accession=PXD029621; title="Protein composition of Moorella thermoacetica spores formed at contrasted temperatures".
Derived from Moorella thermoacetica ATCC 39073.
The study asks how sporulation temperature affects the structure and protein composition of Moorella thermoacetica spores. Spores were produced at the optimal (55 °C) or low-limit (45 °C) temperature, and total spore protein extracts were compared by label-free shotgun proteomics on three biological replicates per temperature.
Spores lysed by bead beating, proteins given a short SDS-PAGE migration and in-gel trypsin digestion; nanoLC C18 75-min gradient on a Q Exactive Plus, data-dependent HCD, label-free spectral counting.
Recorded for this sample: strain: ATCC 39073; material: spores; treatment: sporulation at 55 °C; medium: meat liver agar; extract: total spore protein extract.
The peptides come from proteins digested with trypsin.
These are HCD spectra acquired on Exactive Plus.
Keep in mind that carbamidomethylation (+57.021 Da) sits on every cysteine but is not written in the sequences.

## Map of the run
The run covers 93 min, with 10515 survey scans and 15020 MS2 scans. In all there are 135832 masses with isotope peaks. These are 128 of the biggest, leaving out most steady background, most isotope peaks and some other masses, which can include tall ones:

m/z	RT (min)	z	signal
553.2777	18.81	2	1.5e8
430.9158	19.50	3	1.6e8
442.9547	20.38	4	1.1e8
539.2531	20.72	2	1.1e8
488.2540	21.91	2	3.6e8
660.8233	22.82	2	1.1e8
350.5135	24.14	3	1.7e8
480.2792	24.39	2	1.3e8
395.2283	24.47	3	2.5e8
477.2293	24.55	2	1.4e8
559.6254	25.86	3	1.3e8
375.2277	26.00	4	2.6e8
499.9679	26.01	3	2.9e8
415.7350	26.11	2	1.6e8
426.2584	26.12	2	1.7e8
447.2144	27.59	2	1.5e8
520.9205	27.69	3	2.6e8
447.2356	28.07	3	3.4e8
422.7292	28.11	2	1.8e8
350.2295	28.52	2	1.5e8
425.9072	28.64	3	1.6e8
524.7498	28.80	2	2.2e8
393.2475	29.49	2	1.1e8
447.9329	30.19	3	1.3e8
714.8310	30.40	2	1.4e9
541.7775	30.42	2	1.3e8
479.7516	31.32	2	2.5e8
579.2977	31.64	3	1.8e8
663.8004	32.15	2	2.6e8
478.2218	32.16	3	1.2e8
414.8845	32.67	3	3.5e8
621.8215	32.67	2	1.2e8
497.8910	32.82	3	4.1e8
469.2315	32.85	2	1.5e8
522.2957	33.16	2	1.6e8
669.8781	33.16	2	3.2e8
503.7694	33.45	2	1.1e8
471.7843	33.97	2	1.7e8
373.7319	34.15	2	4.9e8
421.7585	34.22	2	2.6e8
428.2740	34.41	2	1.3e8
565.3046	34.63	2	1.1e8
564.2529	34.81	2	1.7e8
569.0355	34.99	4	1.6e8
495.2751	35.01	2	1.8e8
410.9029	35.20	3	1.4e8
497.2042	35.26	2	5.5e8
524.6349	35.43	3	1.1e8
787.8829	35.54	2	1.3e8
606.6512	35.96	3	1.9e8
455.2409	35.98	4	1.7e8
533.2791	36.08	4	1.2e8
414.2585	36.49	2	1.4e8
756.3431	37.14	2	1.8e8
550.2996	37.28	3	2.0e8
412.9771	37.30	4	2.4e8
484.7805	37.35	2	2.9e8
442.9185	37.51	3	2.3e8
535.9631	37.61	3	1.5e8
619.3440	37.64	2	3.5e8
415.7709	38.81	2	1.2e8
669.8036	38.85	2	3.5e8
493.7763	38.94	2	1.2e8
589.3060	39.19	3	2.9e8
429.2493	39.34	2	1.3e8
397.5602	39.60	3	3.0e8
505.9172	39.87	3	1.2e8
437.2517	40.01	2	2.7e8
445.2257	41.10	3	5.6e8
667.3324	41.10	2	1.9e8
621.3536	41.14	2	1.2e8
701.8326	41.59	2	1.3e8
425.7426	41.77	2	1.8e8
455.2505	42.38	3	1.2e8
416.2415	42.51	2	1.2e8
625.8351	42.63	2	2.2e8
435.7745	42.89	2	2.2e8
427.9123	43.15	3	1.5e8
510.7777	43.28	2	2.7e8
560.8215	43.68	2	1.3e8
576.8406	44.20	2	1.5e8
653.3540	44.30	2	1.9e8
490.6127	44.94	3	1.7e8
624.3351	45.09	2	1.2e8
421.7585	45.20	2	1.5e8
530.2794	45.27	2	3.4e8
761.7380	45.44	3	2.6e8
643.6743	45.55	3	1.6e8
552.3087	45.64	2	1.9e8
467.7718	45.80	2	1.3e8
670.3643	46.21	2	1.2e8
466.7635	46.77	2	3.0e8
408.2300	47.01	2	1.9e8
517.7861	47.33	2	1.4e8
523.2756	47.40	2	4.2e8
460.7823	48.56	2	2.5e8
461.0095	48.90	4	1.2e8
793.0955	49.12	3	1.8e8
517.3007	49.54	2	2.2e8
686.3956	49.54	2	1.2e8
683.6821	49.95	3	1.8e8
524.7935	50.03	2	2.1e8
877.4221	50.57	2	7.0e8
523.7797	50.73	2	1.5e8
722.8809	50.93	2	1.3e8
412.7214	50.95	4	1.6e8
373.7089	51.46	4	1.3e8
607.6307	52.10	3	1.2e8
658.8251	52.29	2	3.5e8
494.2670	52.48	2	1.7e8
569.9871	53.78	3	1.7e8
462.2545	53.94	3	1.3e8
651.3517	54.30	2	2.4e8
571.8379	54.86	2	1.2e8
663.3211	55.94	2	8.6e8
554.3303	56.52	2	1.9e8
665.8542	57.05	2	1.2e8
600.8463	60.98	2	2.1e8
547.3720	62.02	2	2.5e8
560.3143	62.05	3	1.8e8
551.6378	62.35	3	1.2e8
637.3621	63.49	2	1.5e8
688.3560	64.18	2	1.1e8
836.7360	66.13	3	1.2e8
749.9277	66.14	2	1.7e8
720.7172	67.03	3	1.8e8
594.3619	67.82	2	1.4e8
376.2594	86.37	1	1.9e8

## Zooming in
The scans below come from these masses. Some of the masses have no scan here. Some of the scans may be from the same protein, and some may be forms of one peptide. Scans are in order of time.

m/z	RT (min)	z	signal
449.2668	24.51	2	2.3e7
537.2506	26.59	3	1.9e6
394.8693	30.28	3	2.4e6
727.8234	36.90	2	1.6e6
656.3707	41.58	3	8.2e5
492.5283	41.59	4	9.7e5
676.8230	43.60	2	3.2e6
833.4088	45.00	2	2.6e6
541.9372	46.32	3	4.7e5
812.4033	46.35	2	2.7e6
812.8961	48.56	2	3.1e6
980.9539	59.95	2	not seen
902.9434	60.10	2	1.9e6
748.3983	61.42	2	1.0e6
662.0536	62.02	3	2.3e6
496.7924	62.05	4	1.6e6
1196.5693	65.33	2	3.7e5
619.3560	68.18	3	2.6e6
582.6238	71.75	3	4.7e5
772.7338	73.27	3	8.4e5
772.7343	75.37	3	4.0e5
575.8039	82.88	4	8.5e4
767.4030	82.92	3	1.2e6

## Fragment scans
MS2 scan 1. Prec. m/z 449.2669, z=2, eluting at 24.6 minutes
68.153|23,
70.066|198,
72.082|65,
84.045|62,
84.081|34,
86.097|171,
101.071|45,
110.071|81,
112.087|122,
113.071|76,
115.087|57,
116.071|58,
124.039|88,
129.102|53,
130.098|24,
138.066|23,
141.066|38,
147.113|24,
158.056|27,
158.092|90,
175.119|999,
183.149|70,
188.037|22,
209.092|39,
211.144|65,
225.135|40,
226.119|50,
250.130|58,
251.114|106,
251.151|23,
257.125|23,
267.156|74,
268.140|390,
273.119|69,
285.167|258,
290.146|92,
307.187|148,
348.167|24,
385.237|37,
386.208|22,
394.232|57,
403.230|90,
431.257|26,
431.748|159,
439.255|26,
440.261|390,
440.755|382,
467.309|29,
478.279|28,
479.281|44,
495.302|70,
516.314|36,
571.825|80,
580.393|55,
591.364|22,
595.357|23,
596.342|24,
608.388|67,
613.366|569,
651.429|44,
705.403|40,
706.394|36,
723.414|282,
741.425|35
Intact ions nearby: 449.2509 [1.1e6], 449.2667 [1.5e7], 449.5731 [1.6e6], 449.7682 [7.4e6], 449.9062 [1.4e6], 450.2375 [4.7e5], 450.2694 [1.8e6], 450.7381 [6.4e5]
Marked peaks: 175.12 = y1, 613.37 = y5, 268.14 = b3-NH3, 440.26 = precursor-H2O++, 440.76 = precursor-NH3++, 723.41 = b7, 285.17 = b3, 70.07 = P immonium, 86.10 = L/I immonium, 307.19 = y5++, 112.09 = R-NH3 immonium, 290.15 = y2, 158.09 = y1-NH3, 403.23 = y3, 267.16 = b3-H2O, 183.15 = int(PL-CO), 495.30 = b5, 273.12 = y2-NH3, 608.39 = b6, 211.14 = int(PL), 580.39 = a6, 101.07 = a2, 705.40 = b7-H2O, 385.24 = y6++, 516.31 = y4, 706.39 = b7-NH3, 467.31 = a5, 478.28 = b5-NH3, 439.26 = int(PLLD), 596.34 = y5-NH3, 595.36 = y5-H2O, 591.36 = b6-NH3
Sequence: AGRPLLDR [firm]
Source protein: SNARE associated golgi protein (MOTE_24000, A0A1J5NHZ0, Neomoorella thermoacetica)

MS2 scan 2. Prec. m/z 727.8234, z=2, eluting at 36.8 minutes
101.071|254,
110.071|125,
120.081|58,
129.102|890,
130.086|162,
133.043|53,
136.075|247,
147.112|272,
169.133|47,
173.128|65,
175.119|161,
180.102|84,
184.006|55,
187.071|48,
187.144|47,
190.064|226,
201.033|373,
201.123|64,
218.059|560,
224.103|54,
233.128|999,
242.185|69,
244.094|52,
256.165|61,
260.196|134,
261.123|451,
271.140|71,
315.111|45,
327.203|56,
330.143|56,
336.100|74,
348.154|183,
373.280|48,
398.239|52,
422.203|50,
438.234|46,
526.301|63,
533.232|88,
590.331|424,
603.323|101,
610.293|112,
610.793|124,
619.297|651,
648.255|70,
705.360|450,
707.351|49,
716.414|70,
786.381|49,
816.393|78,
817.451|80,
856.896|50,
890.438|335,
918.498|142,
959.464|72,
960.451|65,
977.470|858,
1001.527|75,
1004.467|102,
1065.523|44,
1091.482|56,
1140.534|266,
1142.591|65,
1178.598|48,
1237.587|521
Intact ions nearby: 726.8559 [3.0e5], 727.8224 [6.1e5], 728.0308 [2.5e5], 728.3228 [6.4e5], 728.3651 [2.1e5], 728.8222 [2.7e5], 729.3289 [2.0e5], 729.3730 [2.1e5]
Marked peaks: 233.13 = int(PY-CO), 129.10 = y1-H2O, 977.47 = y9, 619.30 = y11++, 218.06 = b2, 1237.59 = y11, 261.12 = int(PY), 705.36 = y6, 590.33 = y5, 890.44 = y8, 147.11 = y1, 1140.53 = y10, 101.07 = Q immonium, 136.08 = Y immonium, 190.06 = a2, 348.15 = int(PYS), 130.09 = y1-NH3, 260.20 = y2, 610.79 = y11-H2O++ isotope, 610.29 = y11-H2O++, 533.23 = int(PYSGQ), 816.39 = y7-NH3, 959.46 = y9-H2O, 242.19 = y2-H2O, 960.45 = y9-NH3, 330.14 = int(PYS-H2O), 133.04 = C(cam) immonium, 244.09 = int(QD), 373.28 = y3, 315.11 = b3
Sequence: GCPYSGQDGCLLK [firm]
Source protein: 4-oxalocrotonate tautomerase (Moth_2264, Q2RG88)

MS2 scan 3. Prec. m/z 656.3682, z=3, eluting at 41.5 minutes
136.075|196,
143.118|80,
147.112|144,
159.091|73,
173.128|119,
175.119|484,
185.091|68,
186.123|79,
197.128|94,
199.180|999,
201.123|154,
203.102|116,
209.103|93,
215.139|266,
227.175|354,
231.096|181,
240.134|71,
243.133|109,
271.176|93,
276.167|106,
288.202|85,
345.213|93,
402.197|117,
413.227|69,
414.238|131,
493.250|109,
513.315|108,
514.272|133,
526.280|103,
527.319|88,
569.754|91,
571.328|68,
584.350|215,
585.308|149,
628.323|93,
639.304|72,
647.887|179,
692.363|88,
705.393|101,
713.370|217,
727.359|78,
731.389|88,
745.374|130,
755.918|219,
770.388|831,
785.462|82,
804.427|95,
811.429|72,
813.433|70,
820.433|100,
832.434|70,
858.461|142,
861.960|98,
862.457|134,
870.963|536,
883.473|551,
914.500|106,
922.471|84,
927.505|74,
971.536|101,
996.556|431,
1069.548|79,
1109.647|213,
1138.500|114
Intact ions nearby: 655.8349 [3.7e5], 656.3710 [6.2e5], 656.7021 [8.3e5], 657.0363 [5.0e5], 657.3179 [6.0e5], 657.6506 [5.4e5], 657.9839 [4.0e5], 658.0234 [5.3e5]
Marked peaks: 199.18 = a2, 770.39 = y8, 883.47 = y9, 870.96 = y17++, 175.12 = y1, 996.56 = y10, 227.18 = b2, 215.14 = int(IT), 755.92 = y15++, 713.37 = y7, 1109.65 = y11, 231.10 = int(TE), 647.89 = y13++, 585.31 = y5, 858.46 = b8, 862.46 = y17-NH3++, 514.27 = y4, 402.20 = int(TDGK), 203.10 = int(TE-CO), 276.17 = y2, 705.39 = y14++, 971.54 = b9, 820.43 = y16++, 861.96 = y17-H2O++, 197.13 = int(IT-H2O), 186.12 = int(GK), 927.51 = y18++, 811.43 = y16-H2O++, 413.23 = y3
Sequence: IITETDGKIILGGAATHTR [firm]
Source protein: 6-hydroxypseudooxynicotine dehydrogenase complex subunit alpha (kdhA, A0A1J5JHM2, Neomoorella thermoacetica)
Further peaks fit a co-eluting peptide: RGSIVAM(+15.99)TPDDM(+15.99)FAAVEK, 3+, precursor 657.31. Ions: 147.11 = y1, 513.32 = b5, 584.35 = b6, 731.39 = b7, 832.43 = b8, 1138.50 = y10

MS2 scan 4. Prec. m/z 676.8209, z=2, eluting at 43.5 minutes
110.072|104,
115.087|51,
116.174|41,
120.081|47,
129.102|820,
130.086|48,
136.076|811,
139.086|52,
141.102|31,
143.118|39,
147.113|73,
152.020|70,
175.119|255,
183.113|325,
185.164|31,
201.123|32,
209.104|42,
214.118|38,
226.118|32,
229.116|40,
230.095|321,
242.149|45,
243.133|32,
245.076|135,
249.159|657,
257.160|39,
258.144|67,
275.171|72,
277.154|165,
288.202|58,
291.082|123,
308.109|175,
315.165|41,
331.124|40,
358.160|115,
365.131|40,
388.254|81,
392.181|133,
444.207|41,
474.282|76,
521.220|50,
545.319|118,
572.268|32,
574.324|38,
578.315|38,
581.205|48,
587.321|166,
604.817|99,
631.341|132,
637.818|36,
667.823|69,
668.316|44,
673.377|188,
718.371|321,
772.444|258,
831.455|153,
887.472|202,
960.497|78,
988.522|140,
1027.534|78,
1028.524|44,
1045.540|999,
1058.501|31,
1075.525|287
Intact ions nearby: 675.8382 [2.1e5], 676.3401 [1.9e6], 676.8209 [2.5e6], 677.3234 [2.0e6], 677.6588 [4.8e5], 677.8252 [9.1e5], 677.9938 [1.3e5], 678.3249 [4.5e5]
Marked peaks: nothing assigned
Sequence: unknown

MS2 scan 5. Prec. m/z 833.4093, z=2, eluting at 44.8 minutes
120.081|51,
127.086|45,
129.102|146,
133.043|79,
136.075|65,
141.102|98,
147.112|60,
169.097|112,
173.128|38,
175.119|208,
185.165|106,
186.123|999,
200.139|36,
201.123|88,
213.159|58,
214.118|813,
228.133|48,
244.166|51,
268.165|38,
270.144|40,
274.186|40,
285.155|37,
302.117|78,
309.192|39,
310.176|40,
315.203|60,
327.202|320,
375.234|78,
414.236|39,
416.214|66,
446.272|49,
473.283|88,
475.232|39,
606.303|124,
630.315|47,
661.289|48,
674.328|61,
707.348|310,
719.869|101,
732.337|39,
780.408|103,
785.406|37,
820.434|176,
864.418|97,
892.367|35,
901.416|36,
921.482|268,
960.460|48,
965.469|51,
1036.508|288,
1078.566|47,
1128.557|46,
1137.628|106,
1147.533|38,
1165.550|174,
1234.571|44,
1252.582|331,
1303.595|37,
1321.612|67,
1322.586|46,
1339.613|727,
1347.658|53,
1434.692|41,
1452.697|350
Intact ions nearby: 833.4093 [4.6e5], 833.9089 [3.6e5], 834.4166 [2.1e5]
Marked peaks: 186.12 = a2, 214.12 = b2, 1339.61 = y12, 1452.70 = y13, 1252.58 = y11, 327.20 = b3, 707.35 = y6, 1036.51 = y9, 921.48 = y8, 175.12 = y1, 820.43 = y7, 1165.55 = y10, 606.30 = y5, 185.17 = int(VL-CO), 201.12 = int(LS), 133.04 = C(cam) immonium, 375.23 = y3, 1321.61 = y12-H2O, 213.16 = int(VL), 446.27 = y4, 630.32 = b6, 1322.59 = y12-NH3, 1234.57 = y11-H2O, 1434.69 = y13-H2O, 274.19 = y2, 310.18 = b3-NH3, 414.24 = b4, 309.19 = b3-H2O, 173.13 = int(LS-CO), 1147.53 = y10-H2O
Sequence: NVLSSEDTLTCATVR [firm]
Source protein: 4-oxalocrotonate tautomerase (Moth_2264, Q2RG88)
Further peaks fit a co-eluting peptide: NVAEINAVQCMGCGTCAGECPAK, 3+, precursor 833.02. Ions: 147.11 = y1, 285.16 = b3, 315.20 = y3, 475.23 = y4, 732.34 = y7, 892.37 = y8

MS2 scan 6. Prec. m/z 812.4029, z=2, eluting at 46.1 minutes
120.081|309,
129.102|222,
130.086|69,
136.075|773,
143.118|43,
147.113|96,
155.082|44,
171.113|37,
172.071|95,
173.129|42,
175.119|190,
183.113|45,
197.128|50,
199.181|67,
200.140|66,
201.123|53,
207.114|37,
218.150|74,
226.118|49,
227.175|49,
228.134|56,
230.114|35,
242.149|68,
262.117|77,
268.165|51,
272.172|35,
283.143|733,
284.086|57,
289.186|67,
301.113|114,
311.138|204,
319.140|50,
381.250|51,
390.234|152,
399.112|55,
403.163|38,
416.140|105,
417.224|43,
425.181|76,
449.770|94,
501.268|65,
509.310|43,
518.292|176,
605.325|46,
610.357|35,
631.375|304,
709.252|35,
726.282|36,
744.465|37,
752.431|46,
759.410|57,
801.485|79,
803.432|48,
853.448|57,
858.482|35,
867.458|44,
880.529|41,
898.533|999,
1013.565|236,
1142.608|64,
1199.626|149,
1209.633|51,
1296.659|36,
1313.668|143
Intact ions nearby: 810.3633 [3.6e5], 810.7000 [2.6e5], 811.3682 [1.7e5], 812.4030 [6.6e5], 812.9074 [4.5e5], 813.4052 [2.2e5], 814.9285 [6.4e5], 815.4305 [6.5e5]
Marked peaks: 898.53 = y9, 136.08 = Y immonium, 283.14 = a2, 120.08 = F immonium, 631.38 = y6, 1013.57 = y10, 129.10 = y1-H2O, 311.14 = b2, 518.29 = y5, 390.23 = y4, 1199.63 = y12, 1313.67 = y13, 301.11 = int(NGE), 416.14 = int(NGED), 147.11 = y1, 172.07 = int(NG), 449.77 = y9++, 801.49 = y8, 262.12 = int(FN), 425.18 = b3, 218.15 = y2, 130.09 = y1-NH3, 242.15 = int(IQ), 289.19 = y3, 199.18 = int(II-CO), 200.14 = y2-H2O, 501.27 = y5-NH3, 1142.61 = y11, 201.12 = y2-NH3, 381.25 = int(PGII), 268.17 = int(PGI), 319.14 = int(FNG), 227.18 = int(II), 155.08 = int(PG), 509.31 = int(PGIIQ), 143.12 = int(GI-CO), 880.53 = y9-H2O, 744.47 = y7, 171.11 = int(GI), 726.28 = b6, 1296.66 = y13-NH3, 610.36 = int(PGIIQT), 709.25 = b6-NH3, 230.11 = int(QT)
Sequence: YFNGEDPGIIQTAAK [firm]
Source protein: Aldo/keto reductase (Moth_0964, Q2RJW0)

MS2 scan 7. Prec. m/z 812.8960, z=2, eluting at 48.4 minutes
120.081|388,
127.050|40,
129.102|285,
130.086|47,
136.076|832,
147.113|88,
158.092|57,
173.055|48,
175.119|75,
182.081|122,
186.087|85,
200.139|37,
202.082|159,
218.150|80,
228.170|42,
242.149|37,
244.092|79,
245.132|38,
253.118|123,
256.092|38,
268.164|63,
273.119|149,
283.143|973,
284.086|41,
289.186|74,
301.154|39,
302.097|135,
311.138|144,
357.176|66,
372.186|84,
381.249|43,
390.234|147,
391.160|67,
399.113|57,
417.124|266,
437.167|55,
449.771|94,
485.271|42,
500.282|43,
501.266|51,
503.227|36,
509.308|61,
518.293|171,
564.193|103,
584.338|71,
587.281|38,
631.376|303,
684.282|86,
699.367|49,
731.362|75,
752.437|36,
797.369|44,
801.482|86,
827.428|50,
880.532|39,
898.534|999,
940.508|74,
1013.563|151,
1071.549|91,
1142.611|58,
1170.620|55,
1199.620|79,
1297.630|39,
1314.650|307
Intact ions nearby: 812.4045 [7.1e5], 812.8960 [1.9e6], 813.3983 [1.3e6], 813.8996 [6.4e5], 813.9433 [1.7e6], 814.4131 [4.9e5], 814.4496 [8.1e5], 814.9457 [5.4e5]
Against scan 6, this peptide measures about 0.99 Da heavier. Recurring here: that scan's y5, y6, y8, y9, y9++, y10, y11 and y12. Shifted by that mass: scan 6's y13 to 1314.65.
Marked peaks: 898.53 = y9, 283.14 = a2, 136.08 = Y immonium, 120.08 = F immonium, 1314.65 = y13, 631.38 = y6, 129.10 = y1-H2O, 417.12 = int(N(+0.98)GED), 518.29 = y5, 1013.56 = y10, 390.23 = y4, 311.14 = b2, 302.10 = int(N(+0.98)GE), 449.77 = y9++, 147.11 = y1, 801.48 = y8, 372.19 = int(QTAA), 218.15 = y2, 1199.62 = y12, 731.36 = y14++, 289.19 = y3, 268.16 = int(PGI), 509.31 = int(PGIIQ), 1142.61 = y11, 501.27 = y5-NH3, 173.06 = int(N(+0.98)G), 130.09 = y1-NH3, 381.25 = int(PGII), 500.28 = y5-H2O, 284.09 = int(N(+0.98)GE-H2O), 1297.63 = y13-NH3, 880.53 = y9-H2O, 242.15 = int(IQ), 200.14 = y2-H2O
Sequence: YFN(+0.98)GEDPGIIQTAAK [firm]
Source protein: Aldo/keto reductase (Moth_0964, Q2RJW0)

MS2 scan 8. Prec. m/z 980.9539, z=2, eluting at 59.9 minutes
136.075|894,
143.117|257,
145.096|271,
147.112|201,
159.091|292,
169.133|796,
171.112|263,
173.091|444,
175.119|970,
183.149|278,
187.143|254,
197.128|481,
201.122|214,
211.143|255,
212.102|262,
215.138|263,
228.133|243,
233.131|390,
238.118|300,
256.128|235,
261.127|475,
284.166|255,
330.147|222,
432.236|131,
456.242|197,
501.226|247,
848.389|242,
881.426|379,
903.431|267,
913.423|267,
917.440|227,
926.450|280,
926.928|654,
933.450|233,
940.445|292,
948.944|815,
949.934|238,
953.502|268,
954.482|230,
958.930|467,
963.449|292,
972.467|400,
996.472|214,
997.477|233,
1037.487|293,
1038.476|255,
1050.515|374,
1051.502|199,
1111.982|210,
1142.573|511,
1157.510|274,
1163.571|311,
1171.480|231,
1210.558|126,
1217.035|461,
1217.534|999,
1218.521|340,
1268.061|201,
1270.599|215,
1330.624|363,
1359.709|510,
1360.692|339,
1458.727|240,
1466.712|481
Marked peaks: nothing assigned
Sequence: none found

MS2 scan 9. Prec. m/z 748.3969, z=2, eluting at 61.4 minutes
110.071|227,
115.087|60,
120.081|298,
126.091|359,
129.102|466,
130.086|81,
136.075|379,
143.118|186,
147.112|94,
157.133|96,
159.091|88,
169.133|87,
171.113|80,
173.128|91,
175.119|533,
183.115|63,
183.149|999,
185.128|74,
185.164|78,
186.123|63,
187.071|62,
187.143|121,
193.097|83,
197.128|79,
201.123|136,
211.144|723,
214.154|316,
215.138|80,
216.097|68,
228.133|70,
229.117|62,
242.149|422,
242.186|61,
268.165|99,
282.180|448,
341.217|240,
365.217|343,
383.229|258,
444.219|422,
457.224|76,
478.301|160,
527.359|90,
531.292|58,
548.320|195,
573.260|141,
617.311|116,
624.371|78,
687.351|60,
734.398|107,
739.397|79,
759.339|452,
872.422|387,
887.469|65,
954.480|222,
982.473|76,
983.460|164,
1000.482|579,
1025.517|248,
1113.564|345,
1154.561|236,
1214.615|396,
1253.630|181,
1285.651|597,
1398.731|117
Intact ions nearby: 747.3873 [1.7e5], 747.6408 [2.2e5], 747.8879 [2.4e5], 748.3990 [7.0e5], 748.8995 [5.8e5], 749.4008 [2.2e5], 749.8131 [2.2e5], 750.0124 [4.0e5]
Marked peaks: 183.15 = a2, 211.14 = b2, 1285.65 = y11, 1000.48 = y8, 175.12 = y1, 759.34 = y6, 282.18 = b3, 242.15 = int(IQ), 444.22 = y4, 1214.62 = y10, 872.42 = y7, 1113.56 = y9, 365.22 = b4-H2O, 214.15 = int(IQ-CO), 383.23 = b4, 983.46 = y8-NH3, 478.30 = b5-H2O, 573.26 = y5, 187.14 = int(TI-CO), 1398.73 = y12, 157.13 = int(LA-CO), 159.09 = W immonium, 215.14 = int(TI), 739.40 = precursor-H2O++, 197.13 = int(TI-H2O), 624.37 = b6, 982.47 = y8-H2O, 185.13 = int(LA), 187.07 = int(EG)
Sequence: PLATIQIWEGPDR [firm]
Source protein: 4-oxalocrotonate tautomerase (Moth_2264, Q2RG88)

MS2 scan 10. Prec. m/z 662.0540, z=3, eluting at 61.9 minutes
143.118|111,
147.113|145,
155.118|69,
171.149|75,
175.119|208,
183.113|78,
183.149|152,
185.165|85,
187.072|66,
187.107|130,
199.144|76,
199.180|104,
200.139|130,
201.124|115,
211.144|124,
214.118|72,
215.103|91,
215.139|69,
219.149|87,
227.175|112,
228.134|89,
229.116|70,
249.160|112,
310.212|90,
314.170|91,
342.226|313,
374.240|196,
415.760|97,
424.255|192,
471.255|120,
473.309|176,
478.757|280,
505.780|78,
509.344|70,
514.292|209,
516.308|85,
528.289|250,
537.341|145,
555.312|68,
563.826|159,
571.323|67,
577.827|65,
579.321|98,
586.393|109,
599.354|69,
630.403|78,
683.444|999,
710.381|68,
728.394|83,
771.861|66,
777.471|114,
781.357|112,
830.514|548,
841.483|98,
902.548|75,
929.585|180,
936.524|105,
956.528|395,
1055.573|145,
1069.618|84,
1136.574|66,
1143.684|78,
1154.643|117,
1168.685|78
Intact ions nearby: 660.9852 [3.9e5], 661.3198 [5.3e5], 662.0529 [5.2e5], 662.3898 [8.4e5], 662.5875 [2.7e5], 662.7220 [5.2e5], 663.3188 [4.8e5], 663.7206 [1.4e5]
Marked peaks: 683.44 = y6, 830.51 = y7, 342.23 = y6++, 478.76 = b9++, 528.29 = b10++, 374.24 = y3, 424.26 = int(PLVN), 929.59 = y8, 473.31 = y4, 563.83 = y10-NH3++, 183.15 = int(PL-CO), 1055.57 = b10, 147.11 = y1, 537.34 = int(PLVNI), 200.14 = b2, 187.11 = int(DV-CO), 211.14 = int(PL), 471.26 = b5, 1154.64 = b11, 586.39 = y5, 841.48 = b8, 415.76 = y7++, 314.17 = int(DVV), 215.10 = int(DV), 310.21 = int(PLV), 228.13 = int(NI), 728.39 = b7, 1143.68 = y10, 183.11 = b2-NH3, 199.14 = int(VV), 171.15 = int(VV-CO), 214.12 = int(VN), 599.35 = b6, 710.38 = b7-H2O, 577.83 = b11++
Sequence: KAAAEKEIDVVFPLVNIK [firm]
Source protein: Aldo/keto reductase (Moth_0964, Q2RJW0)

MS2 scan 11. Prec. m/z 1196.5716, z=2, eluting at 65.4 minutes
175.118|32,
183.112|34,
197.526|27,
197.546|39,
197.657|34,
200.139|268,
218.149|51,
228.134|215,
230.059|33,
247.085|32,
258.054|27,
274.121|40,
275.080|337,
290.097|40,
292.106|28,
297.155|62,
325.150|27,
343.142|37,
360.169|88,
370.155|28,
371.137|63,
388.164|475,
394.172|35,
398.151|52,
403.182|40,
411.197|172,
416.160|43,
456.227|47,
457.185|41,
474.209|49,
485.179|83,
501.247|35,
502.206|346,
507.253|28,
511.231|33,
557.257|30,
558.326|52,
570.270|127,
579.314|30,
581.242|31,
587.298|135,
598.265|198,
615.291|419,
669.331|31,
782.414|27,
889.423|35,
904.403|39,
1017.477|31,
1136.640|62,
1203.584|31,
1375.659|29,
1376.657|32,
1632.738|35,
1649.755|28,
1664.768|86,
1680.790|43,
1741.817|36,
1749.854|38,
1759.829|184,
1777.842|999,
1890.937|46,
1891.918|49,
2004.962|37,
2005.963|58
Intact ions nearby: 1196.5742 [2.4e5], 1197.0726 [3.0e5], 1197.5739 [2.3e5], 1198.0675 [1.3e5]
Marked peaks: nothing assigned
Sequence: unknown

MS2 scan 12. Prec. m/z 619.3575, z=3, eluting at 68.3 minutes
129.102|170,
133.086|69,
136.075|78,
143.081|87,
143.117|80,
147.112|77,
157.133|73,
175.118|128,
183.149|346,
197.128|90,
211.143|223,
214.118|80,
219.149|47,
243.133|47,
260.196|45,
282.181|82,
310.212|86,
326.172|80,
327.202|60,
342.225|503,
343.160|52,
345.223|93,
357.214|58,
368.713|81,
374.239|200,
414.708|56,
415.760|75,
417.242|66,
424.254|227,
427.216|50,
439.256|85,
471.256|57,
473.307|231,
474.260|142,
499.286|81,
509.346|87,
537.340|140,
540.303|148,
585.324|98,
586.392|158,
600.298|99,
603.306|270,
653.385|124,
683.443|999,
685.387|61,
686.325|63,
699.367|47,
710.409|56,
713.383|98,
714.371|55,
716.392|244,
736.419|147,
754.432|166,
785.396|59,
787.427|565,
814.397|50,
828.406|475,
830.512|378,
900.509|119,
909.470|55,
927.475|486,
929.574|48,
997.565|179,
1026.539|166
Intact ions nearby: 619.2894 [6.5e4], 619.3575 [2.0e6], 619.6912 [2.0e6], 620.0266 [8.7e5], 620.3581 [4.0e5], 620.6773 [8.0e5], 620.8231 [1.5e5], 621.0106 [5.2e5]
Relative to scan 10, the neutral mass is about 128.09 Da lighter. Recurring here: that scan's y3, y4, y5, y6, y6++, y7, y7++ and y8. Shifted by that mass, divided by the ion's charge: scan 10's b5 to 343.16 (b4 here), b6 to 471.26 (b5 here), b7 to 600.30 (b6 here), b8 to 713.38 (b7 here), b9++ to 414.71 (b8++ here).
Marked peaks: 683.44 = y6, 342.23 = y6++, 927.48 = b9, 828.41 = b8, 830.51 = y7, 183.15 = int(PL-CO), 473.31 = y4, 424.25 = int(PLVN), 211.14 = int(PL), 374.24 = y3, 129.10 = y1-H2O, 1026.54 = b10, 586.39 = y5, 537.34 = int(PLVNI), 600.30 = b6, 713.38 = b7, 143.08 = b2, 310.21 = int(PLV), 214.12 = b3, 147.11 = y1, 415.76 = y7++, 685.39 = a7, 327.20 = int(LVN), 357.21 = y3-NH3, 471.26 = b5, 414.71 = b8++, 909.47 = b9-H2O, 343.16 = b4, 929.57 = y8, 243.13 = int(EI), 260.20 = y2
Sequence: AAAEKEIDVVFPLVNIK [firm]
Source protein: Aldo/keto reductase (Moth_0964, Q2RJW0)

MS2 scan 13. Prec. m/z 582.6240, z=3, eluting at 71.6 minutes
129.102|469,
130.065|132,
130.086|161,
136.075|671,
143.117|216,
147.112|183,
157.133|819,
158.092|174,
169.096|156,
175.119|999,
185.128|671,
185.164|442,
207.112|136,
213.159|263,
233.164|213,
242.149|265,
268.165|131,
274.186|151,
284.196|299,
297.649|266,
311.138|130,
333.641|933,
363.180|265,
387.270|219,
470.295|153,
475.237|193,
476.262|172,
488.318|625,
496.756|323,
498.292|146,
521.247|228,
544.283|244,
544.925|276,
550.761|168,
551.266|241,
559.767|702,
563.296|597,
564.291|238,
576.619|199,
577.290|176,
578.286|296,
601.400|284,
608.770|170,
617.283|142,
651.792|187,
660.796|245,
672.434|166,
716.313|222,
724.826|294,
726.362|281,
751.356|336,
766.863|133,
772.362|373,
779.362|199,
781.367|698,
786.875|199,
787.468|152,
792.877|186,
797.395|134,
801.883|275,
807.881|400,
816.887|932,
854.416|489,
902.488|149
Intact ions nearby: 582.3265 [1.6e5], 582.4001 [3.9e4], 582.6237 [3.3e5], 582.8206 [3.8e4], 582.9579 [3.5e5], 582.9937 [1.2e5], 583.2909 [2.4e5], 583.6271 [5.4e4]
Marked peaks: nothing assigned
Sequence: unassigned

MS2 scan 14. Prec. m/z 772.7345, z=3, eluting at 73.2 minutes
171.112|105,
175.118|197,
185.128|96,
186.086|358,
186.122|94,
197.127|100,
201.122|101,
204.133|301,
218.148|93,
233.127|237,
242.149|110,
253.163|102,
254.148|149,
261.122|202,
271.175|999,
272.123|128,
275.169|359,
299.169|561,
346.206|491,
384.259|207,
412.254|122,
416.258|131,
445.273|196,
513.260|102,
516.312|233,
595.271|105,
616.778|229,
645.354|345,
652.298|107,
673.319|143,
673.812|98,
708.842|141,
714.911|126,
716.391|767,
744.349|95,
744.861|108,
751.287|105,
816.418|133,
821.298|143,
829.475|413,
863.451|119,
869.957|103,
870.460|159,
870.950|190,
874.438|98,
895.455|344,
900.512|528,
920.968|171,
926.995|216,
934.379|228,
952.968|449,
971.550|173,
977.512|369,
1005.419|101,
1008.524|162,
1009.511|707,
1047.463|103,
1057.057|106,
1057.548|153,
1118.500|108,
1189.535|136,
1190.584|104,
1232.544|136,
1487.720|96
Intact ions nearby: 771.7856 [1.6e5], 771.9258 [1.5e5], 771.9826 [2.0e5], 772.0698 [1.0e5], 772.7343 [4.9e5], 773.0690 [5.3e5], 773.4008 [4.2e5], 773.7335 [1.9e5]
Marked peaks: 271.18 = a4, 716.39 = y8, 1009.51 = y20++, 299.17 = b4, 900.51 = y10, 346.21 = y4, 952.97 = y19++, 829.48 = y9, 977.51 = y20-CH4SO++, 275.17 = y3, 186.09 = b3, 645.35 = y7, 895.46 = y18++, 204.13 = y2, 516.31 = y6, 616.78 = b12++, 384.26 = a5, 445.27 = y5, 971.55 = y11, 920.97 = y19-CH4SO++, 1057.55 = y21-NH3++, 673.32 = b13++, 708.84 = b14++, 1232.54 = b12, 272.12 = int(AEA), 412.25 = b5, 863.45 = y18-CH4SO++, 242.15 = int(AGI), 1057.06 = y21-H2O++, 171.11 = int(GI), 1487.72 = b15, 185.13 = int(LA), 186.12 = y2-H2O
Sequence: GAGIIDGSREEM(+15.99)LAAIAEAVAAGK [firm]
Source protein: Aldo/keto reductase (Moth_0964, Q2RJW0)

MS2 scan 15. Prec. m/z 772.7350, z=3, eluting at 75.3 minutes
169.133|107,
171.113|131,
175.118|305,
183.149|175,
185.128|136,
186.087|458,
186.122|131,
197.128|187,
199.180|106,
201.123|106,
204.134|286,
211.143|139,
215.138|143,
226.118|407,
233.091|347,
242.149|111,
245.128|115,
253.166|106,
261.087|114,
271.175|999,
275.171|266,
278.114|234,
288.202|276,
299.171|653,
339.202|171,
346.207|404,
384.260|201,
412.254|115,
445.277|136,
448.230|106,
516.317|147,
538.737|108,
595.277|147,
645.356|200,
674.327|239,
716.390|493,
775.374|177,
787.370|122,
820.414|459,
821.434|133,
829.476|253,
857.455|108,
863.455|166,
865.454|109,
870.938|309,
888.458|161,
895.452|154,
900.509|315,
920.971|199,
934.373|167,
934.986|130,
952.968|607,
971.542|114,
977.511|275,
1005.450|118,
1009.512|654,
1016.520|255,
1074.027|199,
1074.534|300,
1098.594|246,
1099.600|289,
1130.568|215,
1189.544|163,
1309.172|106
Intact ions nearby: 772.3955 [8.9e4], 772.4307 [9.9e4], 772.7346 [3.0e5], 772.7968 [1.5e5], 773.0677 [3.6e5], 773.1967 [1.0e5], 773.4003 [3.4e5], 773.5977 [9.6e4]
The same precursor as scan 14, but 2 min later. The peaks in common include scan 14's y7, y8, y9, y10, y11, y18++, y19++ and y20++.
Marked peaks: 271.18 = a4, 1009.51 = y20++, 299.17 = b4, 952.97 = y19++, 716.39 = y8, 186.09 = b3, 346.21 = y4, 900.51 = y10, 204.13 = y2, 977.51 = y20-CH4SO++, 275.17 = y3, 829.48 = y9, 384.26 = a5, 645.36 = y7, 920.97 = y19-CH4SO++, 863.46 = y18-CH4SO++, 895.45 = y18++, 516.32 = y6, 445.28 = y5, 186.12 = y2-H2O, 412.25 = b5, 971.54 = y11, 242.15 = int(AGI)
Sequence: GAGIIDGSREEM(+15.99)LAAIAEAVAAGK [firm]
Source protein: Aldo/keto reductase (Moth_0964, Q2RJW0)

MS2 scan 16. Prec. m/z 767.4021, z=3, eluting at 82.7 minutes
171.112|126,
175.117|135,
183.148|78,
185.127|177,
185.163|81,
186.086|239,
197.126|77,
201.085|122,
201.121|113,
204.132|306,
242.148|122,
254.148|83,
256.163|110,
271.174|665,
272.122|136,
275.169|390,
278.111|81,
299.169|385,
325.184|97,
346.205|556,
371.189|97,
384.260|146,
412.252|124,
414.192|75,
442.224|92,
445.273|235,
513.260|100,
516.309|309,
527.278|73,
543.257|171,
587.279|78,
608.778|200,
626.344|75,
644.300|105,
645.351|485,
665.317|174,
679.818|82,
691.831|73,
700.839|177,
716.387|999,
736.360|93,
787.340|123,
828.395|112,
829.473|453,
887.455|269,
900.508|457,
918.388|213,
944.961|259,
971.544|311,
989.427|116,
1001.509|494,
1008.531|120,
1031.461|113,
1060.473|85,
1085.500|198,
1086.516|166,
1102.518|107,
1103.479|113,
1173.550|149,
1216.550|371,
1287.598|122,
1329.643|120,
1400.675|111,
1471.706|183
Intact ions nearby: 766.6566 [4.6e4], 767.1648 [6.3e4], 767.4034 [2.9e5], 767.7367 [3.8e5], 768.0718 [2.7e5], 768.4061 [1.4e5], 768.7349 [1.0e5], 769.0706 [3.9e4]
Relative to scan 14, the neutral mass is about 16.00 Da lighter. The peaks in common include scan 14's y4, y5, y6, y7, y8, y9, y10 and y11. Shifted by that mass, divided by the ion's charge: scan 14's b12 to 1216.55, b12++ to 608.78, b13++ to 665.32, b14++ to 700.84, b15 to 1471.71.
Marked peaks: 716.39 = y8, 271.17 = a4, 346.21 = y4, 1001.51 = y20++, 645.35 = y7, 900.51 = y10, 829.47 = y9, 275.17 = y3, 299.17 = b4, 1216.55 = b12, 971.54 = y11, 516.31 = y6, 204.13 = y2, 887.46 = y18++, 944.96 = y19++, 186.09 = b3, 445.27 = y5, 608.78 = b12++, 1471.71 = b15, 700.84 = b14++, 185.13 = int(LA), 665.32 = b13++, 543.26 = b11++, 384.26 = a5, 272.12 = int(AEA), 171.11 = int(GI), 412.25 = b5, 201.09 = int(AE), 242.15 = int(AGI), 1329.64 = b13, 1400.68 = b14, 256.16 = int(LAA), 371.19 = int(AEAV), 736.36 = b15++, 527.28 = b6, 691.83 = b14-H2O++
Sequence: GAGIIDGSREEMLAAIAEAVAAGK [firm]
Source protein: Aldo/keto reductase (Moth_0964, Q2RJW0)

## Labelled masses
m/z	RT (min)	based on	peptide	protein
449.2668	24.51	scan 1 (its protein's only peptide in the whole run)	AGRPLLDR	SNARE associated golgi protein (A0A1J5NHZ0) (rests on one peptide)
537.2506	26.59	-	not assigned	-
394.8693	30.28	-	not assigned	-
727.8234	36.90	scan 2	GCPYSGQDGCLLK	4-oxalocrotonate tautomerase (Q2RG88)
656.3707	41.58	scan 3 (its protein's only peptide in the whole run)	IITETDGKIILGGAATHTR	kdhA (rests on one peptide)
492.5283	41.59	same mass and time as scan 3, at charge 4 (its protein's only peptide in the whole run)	IITETDGKIILGGAATHTR	kdhA (rests on one peptide)
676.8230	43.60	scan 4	not assigned	-
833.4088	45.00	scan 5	NVLSSEDTLTCATVR	4-oxalocrotonate tautomerase (Q2RG88)
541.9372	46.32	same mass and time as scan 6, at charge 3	YFNGEDPGIIQTAAK	Aldo/keto reductase (Q2RJW0)
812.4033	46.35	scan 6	YFNGEDPGIIQTAAK	Aldo/keto reductase (Q2RJW0)
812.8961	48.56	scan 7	YFN(+0.98)GEDPGIIQTAAK	Aldo/keto reductase (Q2RJW0)
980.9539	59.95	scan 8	not assigned	-
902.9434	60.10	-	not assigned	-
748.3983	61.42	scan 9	PLATIQIWEGPDR	4-oxalocrotonate tautomerase (Q2RG88)
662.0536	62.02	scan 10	KAAAEKEIDVVFPLVNIK	Aldo/keto reductase (Q2RJW0)
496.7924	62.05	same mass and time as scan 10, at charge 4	KAAAEKEIDVVFPLVNIK	Aldo/keto reductase (Q2RJW0)
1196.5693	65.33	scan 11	not assigned	-
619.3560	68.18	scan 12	AAAEKEIDVVFPLVNIK	Aldo/keto reductase (Q2RJW0)
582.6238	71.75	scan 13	not assigned	-
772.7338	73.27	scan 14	GAGIIDGSREEM(+15.99)LAAIAEAVAAGK	Aldo/keto reductase (Q2RJW0)
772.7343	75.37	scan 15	GAGIIDGSREEM(+15.99)LAAIAEAVAAGK	Aldo/keto reductase (Q2RJW0)
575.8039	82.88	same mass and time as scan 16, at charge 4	GAGIIDGSREEMLAAIAEAVAAGK	Aldo/keto reductase (Q2RJW0)
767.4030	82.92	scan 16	GAGIIDGSREEMLAAIAEAVAAGK	Aldo/keto reductase (Q2RJW0)

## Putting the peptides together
- Scans 2, 5 and 9: 3 peptides of 4-oxalocrotonate tautomerase (Moth_2264, Q2RG88). These scans cover residues 2-14 and 55-82 of its 118 residues.
- Scans 6, 7, 10, 12, 14, 15 and 16: 4 peptides of Aldo/keto reductase (Moth_0964, Q2RJW0). These scans cover residues 177-218 and 267-281 of its 337 residues.